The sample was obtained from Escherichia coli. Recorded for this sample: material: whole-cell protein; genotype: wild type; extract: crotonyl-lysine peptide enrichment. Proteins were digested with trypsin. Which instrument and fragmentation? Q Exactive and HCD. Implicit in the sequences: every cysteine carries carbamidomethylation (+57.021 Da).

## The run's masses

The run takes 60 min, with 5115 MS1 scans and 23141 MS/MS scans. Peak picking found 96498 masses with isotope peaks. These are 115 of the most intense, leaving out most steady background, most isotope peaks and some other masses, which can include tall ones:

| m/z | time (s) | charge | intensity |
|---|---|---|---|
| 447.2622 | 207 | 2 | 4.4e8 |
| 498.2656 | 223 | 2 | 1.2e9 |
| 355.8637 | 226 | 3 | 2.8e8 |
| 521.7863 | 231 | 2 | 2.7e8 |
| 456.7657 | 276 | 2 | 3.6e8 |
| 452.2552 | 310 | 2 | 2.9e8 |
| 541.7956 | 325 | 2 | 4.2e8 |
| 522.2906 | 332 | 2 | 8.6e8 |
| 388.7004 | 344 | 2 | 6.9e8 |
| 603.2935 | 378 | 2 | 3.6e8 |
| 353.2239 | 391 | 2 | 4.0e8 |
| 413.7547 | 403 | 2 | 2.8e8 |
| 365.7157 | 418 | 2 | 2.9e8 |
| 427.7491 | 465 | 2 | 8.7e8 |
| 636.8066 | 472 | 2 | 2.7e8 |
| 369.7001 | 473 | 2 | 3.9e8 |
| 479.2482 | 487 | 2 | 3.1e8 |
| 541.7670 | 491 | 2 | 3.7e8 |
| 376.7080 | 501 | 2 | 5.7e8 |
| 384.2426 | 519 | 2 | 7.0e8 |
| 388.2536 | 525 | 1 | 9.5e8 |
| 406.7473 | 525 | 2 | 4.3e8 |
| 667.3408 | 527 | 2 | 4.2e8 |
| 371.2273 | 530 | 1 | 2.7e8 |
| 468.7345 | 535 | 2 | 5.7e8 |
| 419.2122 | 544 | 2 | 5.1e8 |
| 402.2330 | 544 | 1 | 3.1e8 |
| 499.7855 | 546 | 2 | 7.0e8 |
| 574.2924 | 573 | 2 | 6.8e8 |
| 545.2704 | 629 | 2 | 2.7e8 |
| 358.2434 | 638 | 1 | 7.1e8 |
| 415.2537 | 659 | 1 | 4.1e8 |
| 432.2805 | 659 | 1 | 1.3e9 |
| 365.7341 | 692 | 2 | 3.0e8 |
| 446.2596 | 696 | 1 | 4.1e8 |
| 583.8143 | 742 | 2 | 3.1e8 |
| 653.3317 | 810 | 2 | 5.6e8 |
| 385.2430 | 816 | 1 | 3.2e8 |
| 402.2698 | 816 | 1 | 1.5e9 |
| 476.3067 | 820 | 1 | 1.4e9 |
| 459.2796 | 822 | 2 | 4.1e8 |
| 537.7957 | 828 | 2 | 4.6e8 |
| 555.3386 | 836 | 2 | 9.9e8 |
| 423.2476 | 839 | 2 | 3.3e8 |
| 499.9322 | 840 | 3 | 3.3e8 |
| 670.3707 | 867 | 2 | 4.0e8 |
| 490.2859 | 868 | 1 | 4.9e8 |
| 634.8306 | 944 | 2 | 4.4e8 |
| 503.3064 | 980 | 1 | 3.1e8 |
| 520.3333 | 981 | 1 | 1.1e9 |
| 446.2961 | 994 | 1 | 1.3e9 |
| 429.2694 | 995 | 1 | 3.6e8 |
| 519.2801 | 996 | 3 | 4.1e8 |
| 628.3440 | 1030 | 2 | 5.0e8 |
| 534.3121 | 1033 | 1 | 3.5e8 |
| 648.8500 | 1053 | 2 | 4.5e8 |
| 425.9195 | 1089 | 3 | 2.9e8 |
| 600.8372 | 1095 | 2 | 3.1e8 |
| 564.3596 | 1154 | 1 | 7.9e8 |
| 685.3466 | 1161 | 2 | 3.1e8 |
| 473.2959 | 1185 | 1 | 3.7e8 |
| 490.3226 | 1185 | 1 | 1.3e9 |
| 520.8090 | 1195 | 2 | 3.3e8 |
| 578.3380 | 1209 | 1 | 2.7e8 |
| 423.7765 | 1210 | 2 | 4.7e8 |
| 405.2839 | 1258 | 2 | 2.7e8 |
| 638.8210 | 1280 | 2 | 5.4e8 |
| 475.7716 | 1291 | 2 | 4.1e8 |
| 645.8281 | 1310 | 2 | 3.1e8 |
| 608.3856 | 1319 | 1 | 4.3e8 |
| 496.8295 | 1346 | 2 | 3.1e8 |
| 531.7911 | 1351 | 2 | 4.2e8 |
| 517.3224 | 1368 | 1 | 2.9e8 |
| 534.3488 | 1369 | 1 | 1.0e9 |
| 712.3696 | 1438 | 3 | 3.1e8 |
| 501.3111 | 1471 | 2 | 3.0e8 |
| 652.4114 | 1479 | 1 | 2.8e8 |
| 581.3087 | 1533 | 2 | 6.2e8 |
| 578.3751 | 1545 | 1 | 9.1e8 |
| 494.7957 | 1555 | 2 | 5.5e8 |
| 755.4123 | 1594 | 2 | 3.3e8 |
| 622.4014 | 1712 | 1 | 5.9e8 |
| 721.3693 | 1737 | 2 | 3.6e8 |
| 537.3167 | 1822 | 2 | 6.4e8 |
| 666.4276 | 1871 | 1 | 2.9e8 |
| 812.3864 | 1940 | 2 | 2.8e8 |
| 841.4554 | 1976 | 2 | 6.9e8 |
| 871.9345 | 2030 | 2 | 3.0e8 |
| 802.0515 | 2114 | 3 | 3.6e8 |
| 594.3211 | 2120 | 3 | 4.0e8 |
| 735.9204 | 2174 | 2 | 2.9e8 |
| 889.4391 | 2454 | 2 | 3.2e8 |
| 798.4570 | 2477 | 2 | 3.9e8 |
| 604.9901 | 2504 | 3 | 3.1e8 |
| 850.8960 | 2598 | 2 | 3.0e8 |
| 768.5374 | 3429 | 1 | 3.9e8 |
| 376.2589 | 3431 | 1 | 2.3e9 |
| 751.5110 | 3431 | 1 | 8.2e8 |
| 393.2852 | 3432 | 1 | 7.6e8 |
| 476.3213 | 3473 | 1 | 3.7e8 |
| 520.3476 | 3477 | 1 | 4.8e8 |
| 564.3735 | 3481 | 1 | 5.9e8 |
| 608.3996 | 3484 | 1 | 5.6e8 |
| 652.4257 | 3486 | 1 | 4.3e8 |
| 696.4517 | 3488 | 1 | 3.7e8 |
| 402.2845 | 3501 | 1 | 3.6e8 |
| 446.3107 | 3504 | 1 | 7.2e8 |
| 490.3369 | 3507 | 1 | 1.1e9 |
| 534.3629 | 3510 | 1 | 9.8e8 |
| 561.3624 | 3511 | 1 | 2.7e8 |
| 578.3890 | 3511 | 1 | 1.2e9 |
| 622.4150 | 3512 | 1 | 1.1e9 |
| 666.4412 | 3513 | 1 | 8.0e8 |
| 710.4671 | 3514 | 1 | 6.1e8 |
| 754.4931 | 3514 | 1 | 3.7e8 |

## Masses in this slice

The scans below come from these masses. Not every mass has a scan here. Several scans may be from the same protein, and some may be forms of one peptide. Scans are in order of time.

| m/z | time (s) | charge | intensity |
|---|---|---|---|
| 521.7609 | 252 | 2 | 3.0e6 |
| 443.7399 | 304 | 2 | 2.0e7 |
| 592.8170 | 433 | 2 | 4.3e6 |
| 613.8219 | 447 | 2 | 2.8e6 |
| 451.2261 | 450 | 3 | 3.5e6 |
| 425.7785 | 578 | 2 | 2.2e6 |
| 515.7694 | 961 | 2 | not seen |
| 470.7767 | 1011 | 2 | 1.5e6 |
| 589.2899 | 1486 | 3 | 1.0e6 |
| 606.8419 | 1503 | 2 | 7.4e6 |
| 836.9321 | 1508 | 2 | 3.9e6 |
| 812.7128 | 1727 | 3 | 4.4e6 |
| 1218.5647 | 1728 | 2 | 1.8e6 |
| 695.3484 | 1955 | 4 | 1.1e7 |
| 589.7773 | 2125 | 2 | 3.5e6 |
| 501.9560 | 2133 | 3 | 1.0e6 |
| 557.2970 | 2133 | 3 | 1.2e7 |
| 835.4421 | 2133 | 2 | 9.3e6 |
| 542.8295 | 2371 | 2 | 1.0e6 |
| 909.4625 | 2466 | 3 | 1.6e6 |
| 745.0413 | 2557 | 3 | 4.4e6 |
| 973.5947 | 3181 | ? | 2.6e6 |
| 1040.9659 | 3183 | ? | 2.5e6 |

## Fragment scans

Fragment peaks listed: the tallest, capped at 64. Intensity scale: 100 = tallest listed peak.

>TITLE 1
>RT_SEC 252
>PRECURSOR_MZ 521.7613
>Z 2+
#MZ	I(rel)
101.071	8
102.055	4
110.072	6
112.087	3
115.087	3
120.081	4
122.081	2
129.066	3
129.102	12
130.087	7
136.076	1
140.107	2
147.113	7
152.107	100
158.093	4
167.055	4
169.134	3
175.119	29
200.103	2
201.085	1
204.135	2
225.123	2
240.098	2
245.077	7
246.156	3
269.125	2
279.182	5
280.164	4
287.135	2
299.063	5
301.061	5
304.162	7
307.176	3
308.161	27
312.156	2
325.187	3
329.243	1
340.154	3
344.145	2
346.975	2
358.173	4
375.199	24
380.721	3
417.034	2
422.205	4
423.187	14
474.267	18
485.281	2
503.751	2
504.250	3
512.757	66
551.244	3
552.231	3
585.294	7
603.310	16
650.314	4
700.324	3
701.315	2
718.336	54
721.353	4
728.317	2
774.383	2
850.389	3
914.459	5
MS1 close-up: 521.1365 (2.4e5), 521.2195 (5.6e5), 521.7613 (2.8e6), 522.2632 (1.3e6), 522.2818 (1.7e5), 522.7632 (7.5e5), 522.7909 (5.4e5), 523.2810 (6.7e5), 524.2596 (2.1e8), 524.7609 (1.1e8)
Candidate: QK(cr)DEVAER (0.99)
Source protein: Protein YqjC (yqjC, P42616)
Labelled peaks:
| m/z | ion |
|---|---|
| 512.757 | precursor-18^2+ |
| 718.336 | y6 |
| 175.119 | y1 |
| 308.161 | b2-17 |
| 375.199 | y3 |
| 474.267 | y4 |
| 603.310 | y5 |
| 423.187 | b3-17 |
| 101.071 | a1 |
| 304.162 | y2 |
| 245.077 | int(DE) |
| 585.294 | y5-18 |
| 914.459 | y7 |
| 650.314 | b5-18 |
| 158.093 | y1-17 |
| 102.055 | imm(E) |
| 422.205 | b3-18 |
| 721.353 | b6-18 |
| 358.173 | y3-17 |
| 552.231 | b4-17 |
| 700.324 | y6-18 |
| 551.244 | b4-18 |
| 850.389 | b7-18 |
| 112.087 | imm(R-17) |
| 325.187 | b2 |
| 307.176 | b2-18 |
| 701.315 | y6-17 |
| 344.145 | int(DEV) |
| 287.135 | y2-17 |
| 312.156 | int(K(cr)D) |
| 201.085 | int(AE) |

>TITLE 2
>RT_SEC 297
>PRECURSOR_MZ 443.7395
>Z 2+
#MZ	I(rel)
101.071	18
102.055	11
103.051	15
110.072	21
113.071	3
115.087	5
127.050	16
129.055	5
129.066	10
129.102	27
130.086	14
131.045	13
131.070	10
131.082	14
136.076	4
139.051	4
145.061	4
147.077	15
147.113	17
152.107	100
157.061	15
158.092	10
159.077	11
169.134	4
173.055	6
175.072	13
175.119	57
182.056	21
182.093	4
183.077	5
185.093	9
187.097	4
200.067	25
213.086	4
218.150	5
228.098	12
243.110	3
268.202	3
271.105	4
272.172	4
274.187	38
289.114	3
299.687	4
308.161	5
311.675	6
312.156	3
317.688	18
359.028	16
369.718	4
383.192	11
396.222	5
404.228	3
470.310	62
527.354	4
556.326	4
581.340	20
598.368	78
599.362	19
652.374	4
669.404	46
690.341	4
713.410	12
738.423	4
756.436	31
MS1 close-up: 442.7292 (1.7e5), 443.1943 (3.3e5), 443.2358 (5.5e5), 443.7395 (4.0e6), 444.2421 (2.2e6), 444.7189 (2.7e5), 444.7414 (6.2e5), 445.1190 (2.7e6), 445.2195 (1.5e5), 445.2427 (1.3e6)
Candidate: GDADK(cr)IAK as its M+1 isotope (0.40)
Source protein: Protein YqjC (yqjC, P42616), if the peptide is right
Labelled peaks:
| m/z | ion |
|---|---|
| 129.102 | y1-18 |
| 147.113 | y1 |
| 130.086 | y1-17 |
| 713.410 | y6 |
| 173.055 | b2 |
| 218.150 | y2 |
| 527.354 | y4 |
| 145.061 | a2 |

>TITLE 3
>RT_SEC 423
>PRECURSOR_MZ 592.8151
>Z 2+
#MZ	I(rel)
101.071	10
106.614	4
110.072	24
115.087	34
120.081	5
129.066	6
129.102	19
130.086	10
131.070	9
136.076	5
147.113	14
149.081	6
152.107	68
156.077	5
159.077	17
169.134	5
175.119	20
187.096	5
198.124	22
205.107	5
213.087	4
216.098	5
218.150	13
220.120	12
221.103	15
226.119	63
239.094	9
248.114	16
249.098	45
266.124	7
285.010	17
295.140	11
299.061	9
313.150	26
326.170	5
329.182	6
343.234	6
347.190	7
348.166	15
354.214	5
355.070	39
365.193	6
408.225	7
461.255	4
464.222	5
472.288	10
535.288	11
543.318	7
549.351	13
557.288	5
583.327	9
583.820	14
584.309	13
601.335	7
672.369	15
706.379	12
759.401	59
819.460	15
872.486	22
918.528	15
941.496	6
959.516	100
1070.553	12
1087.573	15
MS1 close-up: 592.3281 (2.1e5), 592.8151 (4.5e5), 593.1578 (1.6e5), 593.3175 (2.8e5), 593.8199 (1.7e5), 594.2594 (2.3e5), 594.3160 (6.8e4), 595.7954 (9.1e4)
Candidate: PQSISAETK(cr)R (0.90)
Source protein: 4-alpha-glucanotransferase (malQ, P15977)
Labelled peaks:
| m/z | ion |
|---|---|
| 959.516 | y8 |
| 226.119 | b2 |
| 759.401 | y6 |
| 313.150 | b3 |
| 872.486 | y7 |
| 198.124 | a2 |
| 175.119 | y1 |
| 159.077 | int(SA) |
| 672.369 | y5 |
| 1087.573 | y9 |
| 584.309 | b6 |
| 1070.553 | y9-17 |
| 535.288 | y9-18^2+ |
| 295.140 | b3-18 |
| 101.071 | imm(Q) |
| 472.288 | y3 |
| 583.327 | y4-18 |
| 601.335 | y4 |
| 408.225 | b4-18 |
| 329.182 | int(QSI) |
| 354.214 | y2-17 |
| 216.098 | int(QS) |

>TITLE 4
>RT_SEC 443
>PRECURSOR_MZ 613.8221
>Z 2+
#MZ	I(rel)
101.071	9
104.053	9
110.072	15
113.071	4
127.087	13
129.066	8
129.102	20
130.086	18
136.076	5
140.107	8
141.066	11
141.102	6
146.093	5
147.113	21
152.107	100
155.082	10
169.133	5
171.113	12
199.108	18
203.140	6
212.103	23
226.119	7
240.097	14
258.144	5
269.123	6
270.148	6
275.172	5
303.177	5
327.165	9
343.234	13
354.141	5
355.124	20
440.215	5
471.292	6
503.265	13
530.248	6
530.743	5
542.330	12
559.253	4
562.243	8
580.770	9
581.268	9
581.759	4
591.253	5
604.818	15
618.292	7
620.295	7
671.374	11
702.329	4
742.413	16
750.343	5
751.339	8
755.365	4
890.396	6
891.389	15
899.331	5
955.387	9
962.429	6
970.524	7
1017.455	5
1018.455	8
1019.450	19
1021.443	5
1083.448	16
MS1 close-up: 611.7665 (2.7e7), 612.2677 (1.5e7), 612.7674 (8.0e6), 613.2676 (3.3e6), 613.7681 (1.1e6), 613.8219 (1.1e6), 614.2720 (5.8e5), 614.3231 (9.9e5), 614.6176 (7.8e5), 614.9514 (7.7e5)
Candidate: QQDLAEAK(cr)QK (0.99)
Source protein: Protein YqjC (yqjC, P42616)
Labelled peaks:
| m/z | ion |
|---|---|
| 147.113 | y1 |
| 355.124 | b3-17 |
| 129.102 | y1-18 |
| 130.086 | y1-17 |
| 742.413 | y6 |
| 604.818 | precursor-18^2+ |
| 240.097 | b2-17 |
| 542.330 | y4 |
| 671.374 | y5 |
| 101.071 | a1 |
| 970.524 | y8 |
| 471.292 | y3 |
| 275.172 | y2 |
| 258.144 | y2-17 |
| 354.141 | b3-18 |

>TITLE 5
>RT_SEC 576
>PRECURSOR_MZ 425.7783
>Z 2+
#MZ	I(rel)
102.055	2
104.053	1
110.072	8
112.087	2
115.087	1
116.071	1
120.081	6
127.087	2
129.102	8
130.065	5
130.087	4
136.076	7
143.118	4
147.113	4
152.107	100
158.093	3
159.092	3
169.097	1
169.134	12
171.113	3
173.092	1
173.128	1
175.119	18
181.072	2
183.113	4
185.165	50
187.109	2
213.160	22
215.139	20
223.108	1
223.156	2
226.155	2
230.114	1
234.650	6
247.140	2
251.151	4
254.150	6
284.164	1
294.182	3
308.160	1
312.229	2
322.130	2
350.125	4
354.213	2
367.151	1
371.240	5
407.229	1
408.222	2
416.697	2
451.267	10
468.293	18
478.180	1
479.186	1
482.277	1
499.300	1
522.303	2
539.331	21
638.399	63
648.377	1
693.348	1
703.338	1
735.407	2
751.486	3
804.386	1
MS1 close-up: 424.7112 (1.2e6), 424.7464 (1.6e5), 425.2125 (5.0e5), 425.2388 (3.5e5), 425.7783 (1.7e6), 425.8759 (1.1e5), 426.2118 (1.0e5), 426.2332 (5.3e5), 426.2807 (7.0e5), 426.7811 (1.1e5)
Candidate: VIVAPK(cr)R (0.99)
Source protein: 4-alpha-glucanotransferase (malQ, P15977)
Labelled peaks:
| m/z | ion |
|---|---|
| 638.399 | y5 |
| 185.165 | a2 |
| 213.160 | b2 |
| 539.331 | y4 |
| 468.293 | y3 |
| 175.119 | y1 |
| 451.267 | y3-17 |
| 371.240 | y2 |
| 143.118 | int(VA-28) |
| 751.486 | y6 |
| 171.113 | int(VA) |
| 294.182 | int(PK(cr)) |
| 158.093 | y1-17 |
| 312.229 | b3 |
| 354.213 | y2-17 |
| 522.303 | y4-17 |
| 112.087 | imm(R-17) |
| 169.097 | int(AP) |

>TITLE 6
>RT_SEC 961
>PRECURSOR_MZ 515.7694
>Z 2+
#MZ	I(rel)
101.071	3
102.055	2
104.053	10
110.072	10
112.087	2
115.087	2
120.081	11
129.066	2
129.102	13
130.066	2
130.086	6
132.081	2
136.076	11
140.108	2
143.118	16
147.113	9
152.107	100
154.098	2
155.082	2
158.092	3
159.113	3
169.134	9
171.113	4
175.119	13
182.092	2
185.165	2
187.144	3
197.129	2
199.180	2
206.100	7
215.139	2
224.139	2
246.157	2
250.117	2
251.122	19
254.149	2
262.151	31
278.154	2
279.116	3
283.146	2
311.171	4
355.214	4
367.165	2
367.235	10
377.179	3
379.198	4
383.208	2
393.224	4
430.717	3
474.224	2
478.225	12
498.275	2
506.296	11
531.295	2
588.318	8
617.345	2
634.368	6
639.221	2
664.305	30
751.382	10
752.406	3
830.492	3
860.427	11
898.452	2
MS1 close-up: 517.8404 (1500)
Candidate: GLK(cr)WTDSR (0.99)
Source protein: Protein IscX (iscX, P0C0M0)
Labelled peaks:
| m/z | ion |
|---|---|
| 262.151 | y2 |
| 664.305 | y5 |
| 143.118 | a2 |
| 175.119 | y1 |
| 478.225 | y4 |
| 860.427 | y6 |
| 751.382 | b6-18 |
| 367.235 | b3 |
| 171.113 | b2 |
| 158.092 | y1-17 |
| 430.717 | y6^2+ |
| 377.179 | y3 |
| 112.087 | imm(R-17) |

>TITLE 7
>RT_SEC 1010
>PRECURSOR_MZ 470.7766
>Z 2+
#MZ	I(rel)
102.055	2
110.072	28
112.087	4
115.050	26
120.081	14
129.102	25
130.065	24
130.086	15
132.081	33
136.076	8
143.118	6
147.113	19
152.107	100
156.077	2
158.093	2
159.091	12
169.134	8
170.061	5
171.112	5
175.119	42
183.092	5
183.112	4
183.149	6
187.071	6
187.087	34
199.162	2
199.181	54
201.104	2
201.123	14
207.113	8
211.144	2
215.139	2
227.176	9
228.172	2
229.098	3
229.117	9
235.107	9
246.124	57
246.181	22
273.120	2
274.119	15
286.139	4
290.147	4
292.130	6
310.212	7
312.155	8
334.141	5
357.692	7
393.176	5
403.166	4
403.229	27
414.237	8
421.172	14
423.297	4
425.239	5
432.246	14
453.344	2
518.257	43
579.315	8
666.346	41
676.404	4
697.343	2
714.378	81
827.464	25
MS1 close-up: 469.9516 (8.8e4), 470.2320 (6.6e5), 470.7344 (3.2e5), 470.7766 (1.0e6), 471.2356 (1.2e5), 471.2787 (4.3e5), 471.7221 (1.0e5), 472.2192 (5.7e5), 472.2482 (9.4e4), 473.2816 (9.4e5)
Candidate: LLK(cr)DLDR (0.99)
Source protein: 4-alpha-glucanotransferase (malQ, P15977)
Labelled peaks:
| m/z | ion |
|---|---|
| 714.378 | y5 |
| 199.181 | a2 |
| 518.257 | y4 |
| 175.119 | y1 |
| 403.229 | y3 |
| 827.464 | y6 |
| 227.176 | b2 |
| 414.237 | y6^2+ |
| 357.692 | y5^2+ |
| 425.239 | int(LK(cr)D) |
| 290.147 | y2 |
| 423.297 | b3 |
| 112.087 | imm(R-17) |
| 273.120 | y2-17 |
| 158.093 | y1-17 |

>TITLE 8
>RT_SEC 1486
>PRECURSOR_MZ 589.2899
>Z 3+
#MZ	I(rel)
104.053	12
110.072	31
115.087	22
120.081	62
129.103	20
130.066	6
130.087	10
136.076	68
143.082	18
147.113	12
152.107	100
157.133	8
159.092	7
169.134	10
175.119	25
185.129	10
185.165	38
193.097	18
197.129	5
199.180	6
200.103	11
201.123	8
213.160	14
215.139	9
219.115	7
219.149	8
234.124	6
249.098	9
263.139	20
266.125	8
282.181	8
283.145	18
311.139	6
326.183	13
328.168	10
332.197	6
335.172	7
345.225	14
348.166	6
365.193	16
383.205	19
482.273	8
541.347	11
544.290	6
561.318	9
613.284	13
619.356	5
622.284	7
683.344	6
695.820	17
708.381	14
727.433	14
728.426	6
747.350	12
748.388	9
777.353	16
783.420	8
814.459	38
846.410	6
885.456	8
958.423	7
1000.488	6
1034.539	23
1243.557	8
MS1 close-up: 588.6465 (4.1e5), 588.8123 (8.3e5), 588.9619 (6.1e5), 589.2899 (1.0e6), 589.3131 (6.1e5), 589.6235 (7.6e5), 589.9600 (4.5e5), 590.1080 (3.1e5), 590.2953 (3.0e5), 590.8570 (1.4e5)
Candidate: VLYFENDHEK(cr)TFR (0.99)
Source protein: 4-alpha-glucanotransferase (malQ, P15977)
Labelled peaks:
| m/z | ion |
|---|---|
| 136.076 | imm(Y) |
| 120.081 | imm(F) |
| 185.165 | a2 |
| 110.072 | imm(H) |
| 175.119 | y1 |
| 695.820 | y10^2+ |
| 777.353 | y11^2+ |
| 213.160 | b2 |
| 613.284 | y9-18^2+ |
| 748.388 | y5 |
| 1243.557 | y9 |
| 885.456 | y6 |
| 622.284 | y9^2+ |
| 1000.488 | y7 |
| 619.356 | y4 |

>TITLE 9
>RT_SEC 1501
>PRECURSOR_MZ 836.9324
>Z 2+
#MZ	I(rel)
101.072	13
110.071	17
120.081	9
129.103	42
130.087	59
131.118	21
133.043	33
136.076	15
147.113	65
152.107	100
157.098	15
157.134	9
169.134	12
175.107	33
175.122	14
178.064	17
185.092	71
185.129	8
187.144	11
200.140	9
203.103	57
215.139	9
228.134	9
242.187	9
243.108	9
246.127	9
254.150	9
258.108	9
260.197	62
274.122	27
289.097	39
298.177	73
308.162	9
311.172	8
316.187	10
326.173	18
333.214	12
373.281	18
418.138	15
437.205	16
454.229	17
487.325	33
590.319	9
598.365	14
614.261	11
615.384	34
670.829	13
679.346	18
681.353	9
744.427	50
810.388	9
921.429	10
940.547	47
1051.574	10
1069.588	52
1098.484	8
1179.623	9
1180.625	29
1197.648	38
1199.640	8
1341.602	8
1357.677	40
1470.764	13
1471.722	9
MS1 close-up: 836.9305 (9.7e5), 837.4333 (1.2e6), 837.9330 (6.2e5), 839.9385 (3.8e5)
Candidate: TTLCQEK(cr)EQNILK (0.90)
Source protein: Protein YqjC (yqjC, P42616)
Labelled peaks:
| m/z | ion |
|---|---|
| 298.177 | b3-18 |
| 185.092 | b2-18 |
| 147.113 | y1 |
| 260.197 | y2 |
| 130.087 | y1-17 |
| 203.103 | b2 |
| 1069.588 | y8 |
| 744.427 | y6 |
| 940.547 | y7 |
| 129.103 | y1-18 |
| 1357.677 | y10 |
| 289.097 | int(CQ) |
| 1197.648 | y9 |
| 615.384 | y5 |
| 487.325 | y4 |
| 175.107 | a2 |
| 133.043 | imm(C(cam)) |
| 1180.625 | y9-17 |
| 274.122 | int(LC) |
| 679.346 | y10^2+ |
| 373.281 | y3 |
| 326.173 | int(EK(cr)) |
| 454.229 | int(QEK(cr)) |
| 418.138 | int(CQE) |
| 1470.764 | y11 |
| 670.829 | y10-17^2+ |
| 101.072 | imm(Q) |
| 614.261 | int(CQEK(cr)) |
| 187.144 | int(TL-28) |
| 1051.574 | y8-18 |
| 316.187 | b3 |
| 243.108 | int(QN) |
| 258.108 | int(QE) |
| 308.162 | int(EK(cr)-18) |
| 200.140 | int(NI-28) |
| 246.127 | int(LC-28) |
| 242.187 | y2-18 |
| 590.319 | y9-18^2+ |
| 215.139 | int(TL) |
| 228.134 | int(NI) |

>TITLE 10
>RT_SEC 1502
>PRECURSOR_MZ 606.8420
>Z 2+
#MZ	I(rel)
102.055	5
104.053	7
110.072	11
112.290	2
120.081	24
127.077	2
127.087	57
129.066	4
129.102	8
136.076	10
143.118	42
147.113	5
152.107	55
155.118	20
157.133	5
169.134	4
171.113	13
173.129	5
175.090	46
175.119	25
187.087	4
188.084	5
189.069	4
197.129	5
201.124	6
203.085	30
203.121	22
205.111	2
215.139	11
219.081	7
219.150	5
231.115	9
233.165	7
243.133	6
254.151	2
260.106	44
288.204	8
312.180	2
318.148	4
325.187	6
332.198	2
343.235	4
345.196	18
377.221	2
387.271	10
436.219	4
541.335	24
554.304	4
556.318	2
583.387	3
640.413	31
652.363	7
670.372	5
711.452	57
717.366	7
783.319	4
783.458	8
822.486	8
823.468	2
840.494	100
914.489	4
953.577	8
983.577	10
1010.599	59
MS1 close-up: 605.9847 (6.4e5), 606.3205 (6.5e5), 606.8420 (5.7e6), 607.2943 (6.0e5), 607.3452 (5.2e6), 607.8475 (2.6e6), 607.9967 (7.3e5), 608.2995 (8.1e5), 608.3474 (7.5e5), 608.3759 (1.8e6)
Candidate: AMGIEAGK(cr)VLR (0.99)
Source protein: Fructose-1,6-bisphosphatase 1 class 2 (glpX, P0A9C9)
Labelled peaks:
| m/z | ion |
|---|---|
| 840.494 | y7 |
| 1010.599 | y9 |
| 711.452 | y6 |
| 175.090 | a2 |
| 260.106 | b3 |
| 143.118 | int(GI-28) |
| 640.413 | y5 |
| 203.085 | b2 |
| 175.119 | y1 |
| 171.113 | int(GI) |
| 215.139 | int(IE-28) |
| 387.271 | y3 |
| 288.204 | y2 |
| 822.486 | y7-18 |
| 953.577 | y8 |
| 104.053 | imm(M) |
| 243.133 | int(IE) |
| 325.187 | int(AGK(cr)) |
| 102.055 | imm(E) |
| 189.069 | int(MG) |
| 129.066 | int(AG) |
| 583.387 | y4 |
| 823.468 | y7-17 |
| 254.151 | int(GK(cr)) |

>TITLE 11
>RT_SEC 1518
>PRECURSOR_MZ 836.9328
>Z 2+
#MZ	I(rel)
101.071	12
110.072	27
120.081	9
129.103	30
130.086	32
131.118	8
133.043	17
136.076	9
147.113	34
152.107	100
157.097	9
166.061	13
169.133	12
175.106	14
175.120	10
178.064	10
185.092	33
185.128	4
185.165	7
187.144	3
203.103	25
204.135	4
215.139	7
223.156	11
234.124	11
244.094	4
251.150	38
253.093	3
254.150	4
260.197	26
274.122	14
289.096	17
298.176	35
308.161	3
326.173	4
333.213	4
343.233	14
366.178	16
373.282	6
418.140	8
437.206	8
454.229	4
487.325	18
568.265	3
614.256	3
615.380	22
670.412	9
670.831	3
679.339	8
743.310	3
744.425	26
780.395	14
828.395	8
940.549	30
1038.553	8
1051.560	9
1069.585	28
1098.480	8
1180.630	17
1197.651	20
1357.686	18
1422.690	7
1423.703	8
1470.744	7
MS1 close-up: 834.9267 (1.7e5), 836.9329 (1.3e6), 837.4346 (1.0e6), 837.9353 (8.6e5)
The same precursor as scan 9 and at about the same time. Recurring here: scan 9's y5, y6, y7, y8, y9, y10, y10^2+ and y11.
Candidate: TTLCQEK(cr)EQNILK (0.90)
Source protein: Protein YqjC (yqjC, P42616)
Labelled peaks:
| m/z | ion |
|---|---|
| 298.176 | b3-18 |
| 147.113 | y1 |
| 185.092 | b2-18 |
| 130.086 | y1-17 |
| 129.103 | y1-18 |
| 940.549 | y7 |
| 1069.585 | y8 |
| 744.425 | y6 |
| 260.197 | y2 |
| 203.103 | b2 |
| 615.380 | y5 |
| 1197.651 | y9 |
| 1357.686 | y10 |
| 487.325 | y4 |
| 1180.630 | y9-17 |
| 289.096 | int(CQ) |
| 133.043 | imm(C(cam)) |
| 274.122 | int(LC) |
| 175.106 | a2 |
| 101.071 | imm(Q) |
| 418.140 | int(CQE) |
| 679.339 | y10^2+ |
| 215.139 | int(TL) |
| 1470.744 | y11 |
| 373.282 | y3 |
| 454.229 | int(QEK(cr)) |
| 326.173 | int(EK(cr)) |
| 670.831 | y10-17^2+ |
| 187.144 | int(TL-28) |
| 308.161 | int(EK(cr)-18) |

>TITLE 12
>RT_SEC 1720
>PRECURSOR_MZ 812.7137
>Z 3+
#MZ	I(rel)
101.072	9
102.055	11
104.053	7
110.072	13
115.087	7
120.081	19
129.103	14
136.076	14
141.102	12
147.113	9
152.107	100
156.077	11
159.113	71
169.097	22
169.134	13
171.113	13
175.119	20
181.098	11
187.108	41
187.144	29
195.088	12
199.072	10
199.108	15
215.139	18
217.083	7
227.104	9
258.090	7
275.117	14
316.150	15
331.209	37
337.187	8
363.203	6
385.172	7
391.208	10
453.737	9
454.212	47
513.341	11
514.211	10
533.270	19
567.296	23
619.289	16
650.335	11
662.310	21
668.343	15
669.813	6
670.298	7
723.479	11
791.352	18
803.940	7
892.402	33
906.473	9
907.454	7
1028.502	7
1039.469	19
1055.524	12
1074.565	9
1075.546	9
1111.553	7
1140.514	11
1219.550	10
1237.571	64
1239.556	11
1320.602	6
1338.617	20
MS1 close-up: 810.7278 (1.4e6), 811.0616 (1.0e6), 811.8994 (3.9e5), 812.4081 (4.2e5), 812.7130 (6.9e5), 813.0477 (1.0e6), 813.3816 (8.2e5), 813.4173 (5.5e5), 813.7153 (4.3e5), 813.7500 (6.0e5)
Candidate: SVESEPCK(cr)ITPTFTEESDGVR (0.99)
Source protein: UPF0381 protein YfcZ (yfcZ, P0AD33)
Labelled peaks:
| m/z | ion |
|---|---|
| 159.113 | a2 |
| 1237.571 | y11 |
| 454.212 | int(PCK(cr)) |
| 187.108 | b2 |
| 331.209 | y3 |
| 892.402 | y8 |
| 187.144 | int(IT-28) |
| 567.296 | int(PCK(cr)I) |
| 169.097 | b2-18 |
| 662.310 | y6 |
| 175.119 | y1 |
| 1338.617 | y12 |
| 120.081 | imm(F) |
| 1039.469 | y9 |
| 533.270 | y5 |
| 791.352 | y7 |
| 215.139 | int(IT) |
| 619.289 | y11^2+ |
| 668.343 | int(PCK(cr)IT) |
| 199.108 | int(TP) |
| 316.150 | b3 |
| 171.113 | int(TP-28) |
| 102.055 | imm(E) |
| 181.098 | int(TP-18) |
| 1140.514 | y10 |
| 514.211 | b5-18 |
| 1219.550 | y11-18 |
| 199.072 | int(ES-18) |
| 227.104 | int(EP) |
| 385.172 | b4-18 |
| 217.083 | int(ES) |
| 258.090 | int(PC) |
| 669.813 | y12^2+ |
| 1320.602 | y12-18 |

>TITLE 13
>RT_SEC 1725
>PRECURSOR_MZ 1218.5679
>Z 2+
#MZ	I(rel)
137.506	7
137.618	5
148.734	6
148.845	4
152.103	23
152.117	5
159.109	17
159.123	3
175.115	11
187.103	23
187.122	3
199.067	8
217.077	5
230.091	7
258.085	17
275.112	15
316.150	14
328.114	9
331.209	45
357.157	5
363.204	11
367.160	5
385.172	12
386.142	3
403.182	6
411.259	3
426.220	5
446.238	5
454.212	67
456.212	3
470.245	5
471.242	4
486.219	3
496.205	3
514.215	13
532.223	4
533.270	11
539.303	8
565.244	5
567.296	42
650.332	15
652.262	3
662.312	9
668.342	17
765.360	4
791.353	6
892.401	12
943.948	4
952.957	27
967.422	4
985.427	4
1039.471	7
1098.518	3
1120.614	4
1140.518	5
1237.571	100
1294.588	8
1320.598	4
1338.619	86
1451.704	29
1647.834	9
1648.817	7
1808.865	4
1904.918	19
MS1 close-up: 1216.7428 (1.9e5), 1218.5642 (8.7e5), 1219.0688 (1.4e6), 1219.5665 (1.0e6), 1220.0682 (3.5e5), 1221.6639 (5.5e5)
The same neutral mass as scan 12, at another charge and at about the same time. Shared peaks include scan 12's y5, y6, y7, y8, y9, y10, y11 and y12.
Candidate: SVESEPCK(cr)ITPTFTEESDGVR (0.99)
Source protein: UPF0381 protein YfcZ (yfcZ, P0AD33)
Labelled peaks:
| m/z | ion |
|---|---|
| 1237.571 | y11 |
| 1338.619 | y12 |
| 454.212 | int(PCK(cr)) |
| 331.209 | y3 |
| 567.296 | int(PCK(cr)I) |
| 1451.704 | y13 |
| 952.957 | y16^2+ |
| 1904.918 | y16 |
| 668.342 | int(PCK(cr)IT) |
| 316.150 | b3 |
| 514.215 | b5-18 |
| 892.401 | y8 |
| 385.172 | b4-18 |
| 533.270 | y5 |
| 662.312 | y6 |
| 1647.834 | y14 |
| 1039.471 | y9 |
| 791.353 | y7 |
| 403.182 | b4 |
| 357.157 | int(CK(cr)) |
| 470.245 | int(CK(cr)I) |
| 446.238 | y4 |
| 1140.518 | y10 |
| 532.223 | b5 |
| 967.422 | b8-18 |
| 943.948 | y16-18^2+ |
| 1320.598 | y12-18 |
| 985.427 | b8 |
| 411.259 | int(K(cr)IT) |
| 1098.518 | b9 |

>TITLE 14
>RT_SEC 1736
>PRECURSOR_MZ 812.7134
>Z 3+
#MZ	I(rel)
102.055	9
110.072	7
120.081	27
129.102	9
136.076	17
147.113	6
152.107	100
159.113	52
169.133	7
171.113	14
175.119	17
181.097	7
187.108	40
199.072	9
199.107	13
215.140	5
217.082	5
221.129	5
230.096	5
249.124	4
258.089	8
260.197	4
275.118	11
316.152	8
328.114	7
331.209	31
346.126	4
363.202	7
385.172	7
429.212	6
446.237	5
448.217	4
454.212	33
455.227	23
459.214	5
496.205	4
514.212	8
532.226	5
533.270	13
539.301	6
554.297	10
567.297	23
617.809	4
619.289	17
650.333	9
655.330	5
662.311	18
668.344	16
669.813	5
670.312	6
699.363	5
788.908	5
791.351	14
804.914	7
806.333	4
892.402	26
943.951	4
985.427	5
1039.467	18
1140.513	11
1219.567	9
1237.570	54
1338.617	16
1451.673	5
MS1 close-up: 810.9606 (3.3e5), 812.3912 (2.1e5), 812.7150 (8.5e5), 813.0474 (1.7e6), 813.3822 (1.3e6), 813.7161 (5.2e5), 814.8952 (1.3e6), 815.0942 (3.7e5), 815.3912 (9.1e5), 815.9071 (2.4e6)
The same precursor as scan 12 and at about the same time. Recurring here: that scan's y7, y8, y9, y10, y11, y11^2+, y12 and y12^2+.
Candidate: SVESEPCK(cr)ITPTFTEESDGVR (0.99)
Source protein: UPF0381 protein YfcZ (yfcZ, P0AD33)
Labelled peaks:
| m/z | ion |
|---|---|
| 1237.570 | y11 |
| 159.113 | a2 |
| 187.108 | b2 |
| 454.212 | int(PCK(cr)) |
| 331.209 | y3 |
| 120.081 | imm(F) |
| 892.402 | y8 |
| 567.297 | int(PCK(cr)I) |
| 662.311 | y6 |
| 1039.467 | y9 |
| 619.289 | y11^2+ |
| 175.119 | y1 |
| 1338.617 | y12 |
| 668.344 | int(PCK(cr)IT) |
| 171.113 | int(TP-28) |
| 791.351 | y7 |
| 533.270 | y5 |
| 199.107 | int(TP) |
| 1140.513 | y10 |
| 199.072 | int(ES-18) |
| 102.055 | imm(E) |
| 1219.567 | y11-18 |
| 316.152 | b3 |
| 258.089 | int(PC) |
| 514.212 | b5-18 |
| 181.097 | int(TP-18) |
| 385.172 | b4-18 |
| 328.114 | int(ESE-18) |
| 429.212 | y4-17 |
| 670.312 | y12^2+ iso1 |
| 217.082 | int(ES) |
| 446.237 | y4 |
| 532.226 | b5 |
| 669.813 | y12^2+ |
| 985.427 | b8 |
| 215.140 | int(IT) |
| 221.129 | int(TF-28) |
| 230.096 | int(PC-28) |
| 943.951 | y16-18^2+ |
| 346.126 | int(ESE) |
| 249.124 | int(TF) |

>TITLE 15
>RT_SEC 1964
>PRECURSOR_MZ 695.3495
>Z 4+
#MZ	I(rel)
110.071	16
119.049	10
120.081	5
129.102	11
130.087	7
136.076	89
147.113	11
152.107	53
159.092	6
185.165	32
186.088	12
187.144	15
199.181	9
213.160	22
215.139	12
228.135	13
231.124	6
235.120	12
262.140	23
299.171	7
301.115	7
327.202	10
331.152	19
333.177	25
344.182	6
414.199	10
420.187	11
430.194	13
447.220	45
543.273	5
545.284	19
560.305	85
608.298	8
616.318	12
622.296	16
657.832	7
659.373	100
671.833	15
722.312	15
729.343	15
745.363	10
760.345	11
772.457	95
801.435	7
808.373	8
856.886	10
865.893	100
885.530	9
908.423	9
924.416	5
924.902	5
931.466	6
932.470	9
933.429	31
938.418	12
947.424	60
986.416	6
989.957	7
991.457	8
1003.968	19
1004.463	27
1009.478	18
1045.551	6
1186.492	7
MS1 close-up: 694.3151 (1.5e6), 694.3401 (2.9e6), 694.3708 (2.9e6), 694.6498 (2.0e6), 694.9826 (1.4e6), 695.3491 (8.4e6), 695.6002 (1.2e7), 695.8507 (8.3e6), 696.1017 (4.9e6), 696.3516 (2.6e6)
Candidate: no peptide assigned

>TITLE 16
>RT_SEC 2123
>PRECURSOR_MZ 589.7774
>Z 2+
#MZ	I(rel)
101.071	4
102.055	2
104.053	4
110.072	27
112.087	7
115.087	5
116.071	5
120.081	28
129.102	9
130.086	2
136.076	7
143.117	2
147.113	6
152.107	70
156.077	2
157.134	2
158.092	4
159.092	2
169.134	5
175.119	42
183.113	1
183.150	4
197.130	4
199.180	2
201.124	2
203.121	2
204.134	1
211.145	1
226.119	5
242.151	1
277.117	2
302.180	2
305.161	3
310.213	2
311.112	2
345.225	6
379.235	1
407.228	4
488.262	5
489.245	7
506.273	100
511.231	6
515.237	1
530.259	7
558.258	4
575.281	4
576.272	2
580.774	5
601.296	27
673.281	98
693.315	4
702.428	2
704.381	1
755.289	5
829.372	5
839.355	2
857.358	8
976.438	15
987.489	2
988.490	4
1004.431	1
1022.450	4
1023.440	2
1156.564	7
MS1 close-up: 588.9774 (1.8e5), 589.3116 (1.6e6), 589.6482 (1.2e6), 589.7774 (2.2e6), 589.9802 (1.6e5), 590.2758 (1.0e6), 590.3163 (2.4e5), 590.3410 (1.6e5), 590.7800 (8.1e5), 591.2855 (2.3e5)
Candidate: unassigned

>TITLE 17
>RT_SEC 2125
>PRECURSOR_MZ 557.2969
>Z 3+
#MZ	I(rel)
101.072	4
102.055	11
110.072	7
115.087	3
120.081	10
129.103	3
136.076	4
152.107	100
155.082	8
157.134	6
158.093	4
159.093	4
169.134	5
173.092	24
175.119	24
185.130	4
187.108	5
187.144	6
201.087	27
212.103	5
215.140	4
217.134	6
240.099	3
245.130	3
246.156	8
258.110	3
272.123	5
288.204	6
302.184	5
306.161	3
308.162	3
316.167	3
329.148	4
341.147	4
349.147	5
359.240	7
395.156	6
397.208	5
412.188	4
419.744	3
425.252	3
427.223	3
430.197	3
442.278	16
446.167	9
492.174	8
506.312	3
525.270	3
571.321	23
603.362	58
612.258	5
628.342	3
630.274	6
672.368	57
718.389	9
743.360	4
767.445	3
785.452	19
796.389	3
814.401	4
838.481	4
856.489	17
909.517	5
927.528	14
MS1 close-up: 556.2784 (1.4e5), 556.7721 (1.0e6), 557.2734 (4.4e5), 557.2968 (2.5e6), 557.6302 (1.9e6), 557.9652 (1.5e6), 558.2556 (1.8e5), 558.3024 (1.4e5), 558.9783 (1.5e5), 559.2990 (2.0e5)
Candidate: AEAEQTLAALTEK(cr)AR (0.99)
Source protein: UPF0381 protein YfcZ (yfcZ, P0AD33)
Labelled peaks:
| m/z | ion |
|---|---|
| 672.368 | y5 |
| 201.087 | b2 |
| 173.092 | a2 |
| 175.119 | y1 |
| 571.321 | y4 |
| 785.452 | y6 |
| 856.489 | y7 |
| 442.278 | y3 |
| 927.528 | y8 |
| 102.055 | imm(E) |
| 246.156 | y2 |
| 187.144 | int(TL-28) |
| 630.274 | b6 |
| 157.134 | int(LA-28) |
| 272.123 | b3 |
| 909.517 | y8-18 |
| 612.258 | b6-18 |
| 397.208 | int(EK(cr)A) |
| 215.140 | int(TL) |
| 838.481 | y7-18 |
| 185.130 | int(LA) |
| 158.093 | y1-17 |
| 814.401 | b8 |
| 329.148 | int(AEQ) |
| 101.072 | imm(Q) |
| 743.360 | b7 |
| 767.445 | y6-18 |
| 258.110 | int(EQ) |
| 430.197 | int(AEQT) |
| 240.099 | int(EQ-18) |
| 425.252 | y3-17 |
| 419.744 | y7-18^2+ |
| 796.389 | b8-18 |

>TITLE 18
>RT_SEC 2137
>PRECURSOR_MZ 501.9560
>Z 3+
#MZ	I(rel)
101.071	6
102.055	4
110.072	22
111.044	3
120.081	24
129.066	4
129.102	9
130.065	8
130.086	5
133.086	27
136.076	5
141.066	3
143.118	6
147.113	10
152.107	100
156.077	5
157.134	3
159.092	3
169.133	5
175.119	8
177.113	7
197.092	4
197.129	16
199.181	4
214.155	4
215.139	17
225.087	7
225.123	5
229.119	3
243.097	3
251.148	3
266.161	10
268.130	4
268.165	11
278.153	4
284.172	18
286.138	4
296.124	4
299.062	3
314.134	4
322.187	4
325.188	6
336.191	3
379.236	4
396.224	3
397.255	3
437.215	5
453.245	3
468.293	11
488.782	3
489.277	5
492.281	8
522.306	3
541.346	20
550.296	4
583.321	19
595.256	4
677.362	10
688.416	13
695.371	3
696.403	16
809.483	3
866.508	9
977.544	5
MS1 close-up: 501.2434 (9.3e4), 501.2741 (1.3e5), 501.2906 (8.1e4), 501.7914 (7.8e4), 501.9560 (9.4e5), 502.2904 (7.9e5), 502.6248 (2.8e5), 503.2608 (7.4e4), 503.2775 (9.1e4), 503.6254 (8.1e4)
Candidate: ELAK(cr)QGLLDALHK (0.99)
Source protein: 4-alpha-glucanotransferase (malQ, P15977)
Labelled peaks:
| m/z | ion |
|---|---|
| 110.072 | imm(H) |
| 583.321 | y5 |
| 284.172 | y2 |
| 215.139 | a2 |
| 696.403 | y6 |
| 468.293 | y4 |
| 266.161 | y2-18 |
| 677.362 | b6-18 |
| 147.113 | y1 |
| 129.102 | y1-18 |
| 866.508 | y8 |
| 492.281 | b4-18 |
| 101.071 | imm(Q) |
| 977.544 | y9-17 |
| 130.086 | y1-17 |
| 489.277 | y9-17^2+ |
| 225.123 | b2-18 |
| 437.215 | int(DALH) |
| 102.055 | a1 |
| 322.187 | int(ALH) |
| 453.245 | int(AK(cr)QG) |
| 396.224 | b7-17^2+ |
| 397.255 | y3 |
| 488.782 | y9-18^2+ |
| 809.483 | y7 |
| 695.371 | b6 |

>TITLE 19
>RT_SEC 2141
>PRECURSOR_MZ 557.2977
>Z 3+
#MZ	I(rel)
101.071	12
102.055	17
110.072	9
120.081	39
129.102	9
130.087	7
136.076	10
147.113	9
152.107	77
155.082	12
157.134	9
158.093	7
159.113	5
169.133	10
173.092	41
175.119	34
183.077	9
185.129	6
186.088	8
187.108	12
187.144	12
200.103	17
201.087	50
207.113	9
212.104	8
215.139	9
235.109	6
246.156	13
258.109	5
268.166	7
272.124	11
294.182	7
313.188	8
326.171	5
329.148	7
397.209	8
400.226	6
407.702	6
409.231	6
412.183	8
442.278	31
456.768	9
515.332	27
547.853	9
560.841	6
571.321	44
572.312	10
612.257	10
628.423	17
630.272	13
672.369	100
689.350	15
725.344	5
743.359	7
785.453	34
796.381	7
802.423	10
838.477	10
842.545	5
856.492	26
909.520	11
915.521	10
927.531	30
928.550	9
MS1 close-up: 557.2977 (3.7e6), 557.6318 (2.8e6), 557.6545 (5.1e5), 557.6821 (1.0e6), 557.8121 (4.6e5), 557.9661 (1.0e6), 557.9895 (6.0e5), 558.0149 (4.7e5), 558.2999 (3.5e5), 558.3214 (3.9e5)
The same precursor as scan 17 and at about the same time. The peaks in common include that scan's y1, y2, y3, y4, y5, y6, y7 and y8.
Candidate: AEAEQTLAALTEK(cr)AR (0.99)
Source protein: UPF0381 protein YfcZ (yfcZ, P0AD33)
Labelled peaks:
| m/z | ion |
|---|---|
| 672.369 | y5 |
| 201.087 | b2 |
| 571.321 | y4 |
| 173.092 | a2 |
| 785.453 | y6 |
| 175.119 | y1 |
| 442.278 | y3 |
| 927.531 | y8 |
| 856.492 | y7 |
| 102.055 | imm(E) |
| 630.272 | b6 |
| 246.156 | y2 |
| 187.144 | int(TL-28) |
| 101.071 | imm(Q) |
| 909.520 | y8-18 |
| 272.124 | b3 |
| 838.477 | y7-18 |
| 612.257 | b6-18 |
| 157.134 | int(LA-28) |
| 183.077 | b2-18 |
| 215.139 | int(TL) |
| 397.209 | int(EK(cr)A) |
| 268.166 | int(K(cr)A) |
| 743.359 | b7 |
| 329.148 | int(AEQ) |
| 158.093 | y1-17 |
| 796.381 | b8-18 |
| 185.129 | int(LA) |
| 725.344 | b7-18 |
| 258.109 | int(EQ) |
| 326.171 | int(EK(cr)) |

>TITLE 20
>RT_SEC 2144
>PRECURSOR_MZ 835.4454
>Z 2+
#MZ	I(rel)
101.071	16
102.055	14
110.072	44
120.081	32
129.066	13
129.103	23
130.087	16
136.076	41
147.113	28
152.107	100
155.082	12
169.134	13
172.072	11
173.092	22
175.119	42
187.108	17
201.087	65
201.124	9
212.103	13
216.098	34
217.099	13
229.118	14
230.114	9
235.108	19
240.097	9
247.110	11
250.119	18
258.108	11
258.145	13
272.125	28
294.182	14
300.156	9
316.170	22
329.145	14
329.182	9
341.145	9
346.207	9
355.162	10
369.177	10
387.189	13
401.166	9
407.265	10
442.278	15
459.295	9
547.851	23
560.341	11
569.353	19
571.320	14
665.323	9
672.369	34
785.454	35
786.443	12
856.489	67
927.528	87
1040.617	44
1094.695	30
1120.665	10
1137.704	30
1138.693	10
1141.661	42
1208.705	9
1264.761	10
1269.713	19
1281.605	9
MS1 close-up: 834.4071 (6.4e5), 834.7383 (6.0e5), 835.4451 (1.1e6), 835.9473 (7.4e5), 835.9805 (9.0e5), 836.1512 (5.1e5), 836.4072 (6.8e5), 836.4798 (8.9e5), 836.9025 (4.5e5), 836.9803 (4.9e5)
Same neutral mass as scan 19, at another charge and at about the same time. The peaks in common include scan 19's b3, y1, y3, y4, y5, y6, y7 and y8.
Candidate: AEAEQTLAALTEK(cr)AR (0.99)
Source protein: UPF0381 protein YfcZ (yfcZ, P0AD33)
Labelled peaks:
| m/z | ion |
|---|---|
| 927.528 | y8 |
| 856.489 | y7 |
| 201.087 | b2 |
| 1040.617 | y9 |
| 1141.661 | y10 |
| 175.119 | y1 |
| 785.454 | y6 |
| 672.369 | y5 |
| 272.125 | b3 |
| 173.092 | a2 |
| 1269.713 | y11 |
| 101.071 | imm(Q) |
| 442.278 | y3 |
| 329.145 | int(AEQ) |
| 571.320 | y4 |
| 102.055 | imm(E) |
| 401.166 | b4 |

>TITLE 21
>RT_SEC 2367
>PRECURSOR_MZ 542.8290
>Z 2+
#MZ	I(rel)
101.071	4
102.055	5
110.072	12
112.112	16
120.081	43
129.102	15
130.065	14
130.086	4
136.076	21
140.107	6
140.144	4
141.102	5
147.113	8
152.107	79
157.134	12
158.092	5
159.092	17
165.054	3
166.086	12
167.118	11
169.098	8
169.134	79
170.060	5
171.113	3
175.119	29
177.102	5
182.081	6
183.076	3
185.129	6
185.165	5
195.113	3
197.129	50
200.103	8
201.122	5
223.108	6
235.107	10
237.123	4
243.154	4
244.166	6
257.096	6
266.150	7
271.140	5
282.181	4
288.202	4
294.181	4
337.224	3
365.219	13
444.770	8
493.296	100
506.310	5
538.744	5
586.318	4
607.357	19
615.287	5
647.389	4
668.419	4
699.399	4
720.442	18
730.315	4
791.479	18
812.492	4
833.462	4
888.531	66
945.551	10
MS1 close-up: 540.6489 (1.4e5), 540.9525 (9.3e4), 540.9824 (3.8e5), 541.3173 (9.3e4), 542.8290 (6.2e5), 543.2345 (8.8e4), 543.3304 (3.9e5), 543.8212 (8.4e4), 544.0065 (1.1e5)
Candidate: unidentified

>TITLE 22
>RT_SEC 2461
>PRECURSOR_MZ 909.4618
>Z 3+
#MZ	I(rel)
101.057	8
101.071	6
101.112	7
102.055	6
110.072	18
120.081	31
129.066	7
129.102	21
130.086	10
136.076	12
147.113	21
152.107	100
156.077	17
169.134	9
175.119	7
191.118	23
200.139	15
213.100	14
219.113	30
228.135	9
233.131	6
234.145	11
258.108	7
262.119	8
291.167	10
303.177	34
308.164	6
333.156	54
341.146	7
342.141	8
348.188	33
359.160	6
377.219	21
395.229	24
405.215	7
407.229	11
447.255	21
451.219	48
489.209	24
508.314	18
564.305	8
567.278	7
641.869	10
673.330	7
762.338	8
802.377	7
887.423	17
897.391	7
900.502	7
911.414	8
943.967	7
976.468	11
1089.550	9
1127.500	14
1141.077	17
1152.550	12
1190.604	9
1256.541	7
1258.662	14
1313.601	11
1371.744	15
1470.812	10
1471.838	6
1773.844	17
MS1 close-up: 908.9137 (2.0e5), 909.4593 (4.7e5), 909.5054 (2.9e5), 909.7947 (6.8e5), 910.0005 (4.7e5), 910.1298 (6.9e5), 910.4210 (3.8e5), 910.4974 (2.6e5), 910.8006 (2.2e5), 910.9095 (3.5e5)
Candidate: AFNLPTK(cr)LPEGYHTLTLTQDDQR (0.99)
Source protein: 4-alpha-glucanotransferase (malQ, P15977)
Labelled peaks:
| m/z | ion |
|---|---|
| 333.156 | b3 |
| 303.177 | y2 |
| 120.081 | imm(F) |
| 219.113 | b2 |
| 395.229 | int(PTK(cr)) |
| 191.118 | a2 |
| 377.219 | int(PTK(cr)-18) |
| 110.072 | imm(H) |
| 508.314 | int(LPTK(cr)) |
| 1773.844 | y15 |
| 1141.077 | y19^2+ |
| 887.423 | y15^2+ |
| 136.076 | imm(Y) |
| 976.468 | y8 |
| 1190.604 | y10 |
| 1089.550 | y9 |
| 762.338 | y6 |
| 175.119 | y1 |
| 943.967 | y16^2+ |
| 101.071 | imm(Q) |
| 102.055 | imm(E) |

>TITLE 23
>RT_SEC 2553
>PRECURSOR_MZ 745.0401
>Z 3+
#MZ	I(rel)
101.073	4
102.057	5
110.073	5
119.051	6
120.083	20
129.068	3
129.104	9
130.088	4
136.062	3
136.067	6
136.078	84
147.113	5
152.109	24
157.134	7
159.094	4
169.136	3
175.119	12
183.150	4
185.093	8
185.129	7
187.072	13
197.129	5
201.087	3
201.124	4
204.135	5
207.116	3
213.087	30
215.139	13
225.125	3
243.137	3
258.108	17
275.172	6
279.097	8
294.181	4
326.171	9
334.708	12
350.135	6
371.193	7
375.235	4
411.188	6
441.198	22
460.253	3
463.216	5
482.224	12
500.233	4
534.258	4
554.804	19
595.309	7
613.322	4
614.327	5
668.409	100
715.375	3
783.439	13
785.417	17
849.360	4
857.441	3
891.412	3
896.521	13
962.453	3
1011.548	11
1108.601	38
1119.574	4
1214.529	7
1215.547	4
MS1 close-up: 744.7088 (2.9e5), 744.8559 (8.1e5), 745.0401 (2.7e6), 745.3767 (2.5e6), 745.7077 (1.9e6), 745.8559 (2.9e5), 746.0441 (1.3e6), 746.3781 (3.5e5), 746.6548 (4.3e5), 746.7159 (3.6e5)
Candidate: EIGEALYDAYPDLDPK(cr)TVR (0.99)
Source protein: Protein IscX (iscX, P0C0M0)
Labelled peaks:
| m/z | ion |
|---|---|
| 668.409 | y5 |
| 136.078 | imm(Y) |
| 1108.601 | y9 |
| 213.087 | int(PD) |
| 441.198 | int(PDLD) |
| 554.804 | y9^2+ |
| 258.108 | int(GEA) |
| 215.139 | a2 |
| 187.072 | int(GE) |
| 896.521 | y7 |
| 783.439 | y6 |
| 482.224 | b5-18 |
| 175.119 | y1 |
| 334.708 | y5^2+ |
| 1011.548 | y8 |
| 326.171 | int(PDL) |
| 279.097 | int(YD) |
| 185.093 | int(PD-28) |
| 185.129 | int(AL) |
| 371.193 | int(IGEA) |
| 157.134 | int(AL-28) |
| 595.309 | b6-18 |
| 350.135 | int(YDA) |
| 411.188 | b4-18 |
| 463.216 | int(ALYD) |
| 613.322 | b6 |
| 375.235 | y3 |
| 201.124 | int(TV) |
| 500.233 | b5 |
| 294.181 | int(PK(cr)) |
| 891.412 | b8 |
| 225.125 | b2-18 |
| 201.087 | int(EA) |
| 962.453 | b9 |
| 243.137 | b2 |

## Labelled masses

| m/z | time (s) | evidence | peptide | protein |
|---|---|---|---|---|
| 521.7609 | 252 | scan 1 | QK(cr)DEVAER | yqjC |
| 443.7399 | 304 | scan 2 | GDADK(cr)IAK as its M+1 isotope (only a guess) | yqjC, if the peptide is right |
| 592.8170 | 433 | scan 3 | PQSISAETK(cr)R | malQ |
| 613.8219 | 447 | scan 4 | QQDLAEAK(cr)QK | yqjC |
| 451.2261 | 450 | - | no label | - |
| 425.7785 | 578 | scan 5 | VIVAPK(cr)R | malQ |
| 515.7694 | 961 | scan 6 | GLK(cr)WTDSR | iscX |
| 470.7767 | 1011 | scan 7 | LLK(cr)DLDR | malQ |
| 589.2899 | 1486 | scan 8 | VLYFENDHEK(cr)TFR | malQ |
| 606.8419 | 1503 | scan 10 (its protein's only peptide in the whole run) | AMGIEAGK(cr)VLR | glpX (rests on one peptide) |
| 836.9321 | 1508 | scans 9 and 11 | TTLCQEK(cr)EQNILK | yqjC |
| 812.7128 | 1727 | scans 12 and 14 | SVESEPCK(cr)ITPTFTEESDGVR | yfcZ |
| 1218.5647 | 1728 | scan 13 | SVESEPCK(cr)ITPTFTEESDGVR | yfcZ |
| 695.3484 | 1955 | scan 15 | no label | - |
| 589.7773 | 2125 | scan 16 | no label | - |
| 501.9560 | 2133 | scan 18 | ELAK(cr)QGLLDALHK | malQ |
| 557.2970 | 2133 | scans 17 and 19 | AEAEQTLAALTEK(cr)AR | yfcZ |
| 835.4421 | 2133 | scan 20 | AEAEQTLAALTEK(cr)AR | yfcZ |
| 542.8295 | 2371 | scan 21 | no label | - |
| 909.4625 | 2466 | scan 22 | AFNLPTK(cr)LPEGYHTLTLTQDDQR | malQ |
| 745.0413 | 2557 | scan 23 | EIGEALYDAYPDLDPK(cr)TVR | iscX |
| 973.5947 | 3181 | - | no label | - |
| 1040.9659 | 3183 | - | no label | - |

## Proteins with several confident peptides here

- Scans 1, 4, 9 and 11: 3 peptides of Protein YqjC (yqjC, P42616). These scans cover residues 21-33 and 77-94 of its 122 residues. Scan 2 may belong here too.
- Scans 3, 5, 7, 8, 18 and 22: 6 peptides of 4-alpha-glucanotransferase (malQ, P15977). These scans cover residues 26-35, 97-119, 124-130, 519-531, 584-596 and 679-685 of its 694 residues.
- Scans 6 and 23: 2 peptides of Protein IscX (iscX, P0C0M0). These scans cover residues 2-28 of its 66 residues.
- Scans 12, 13, 14, 17, 19 and 20: 2 peptides of UPF0381 protein YfcZ (yfcZ, P0AD33). These scans cover residues 38-73 of its 94 residues.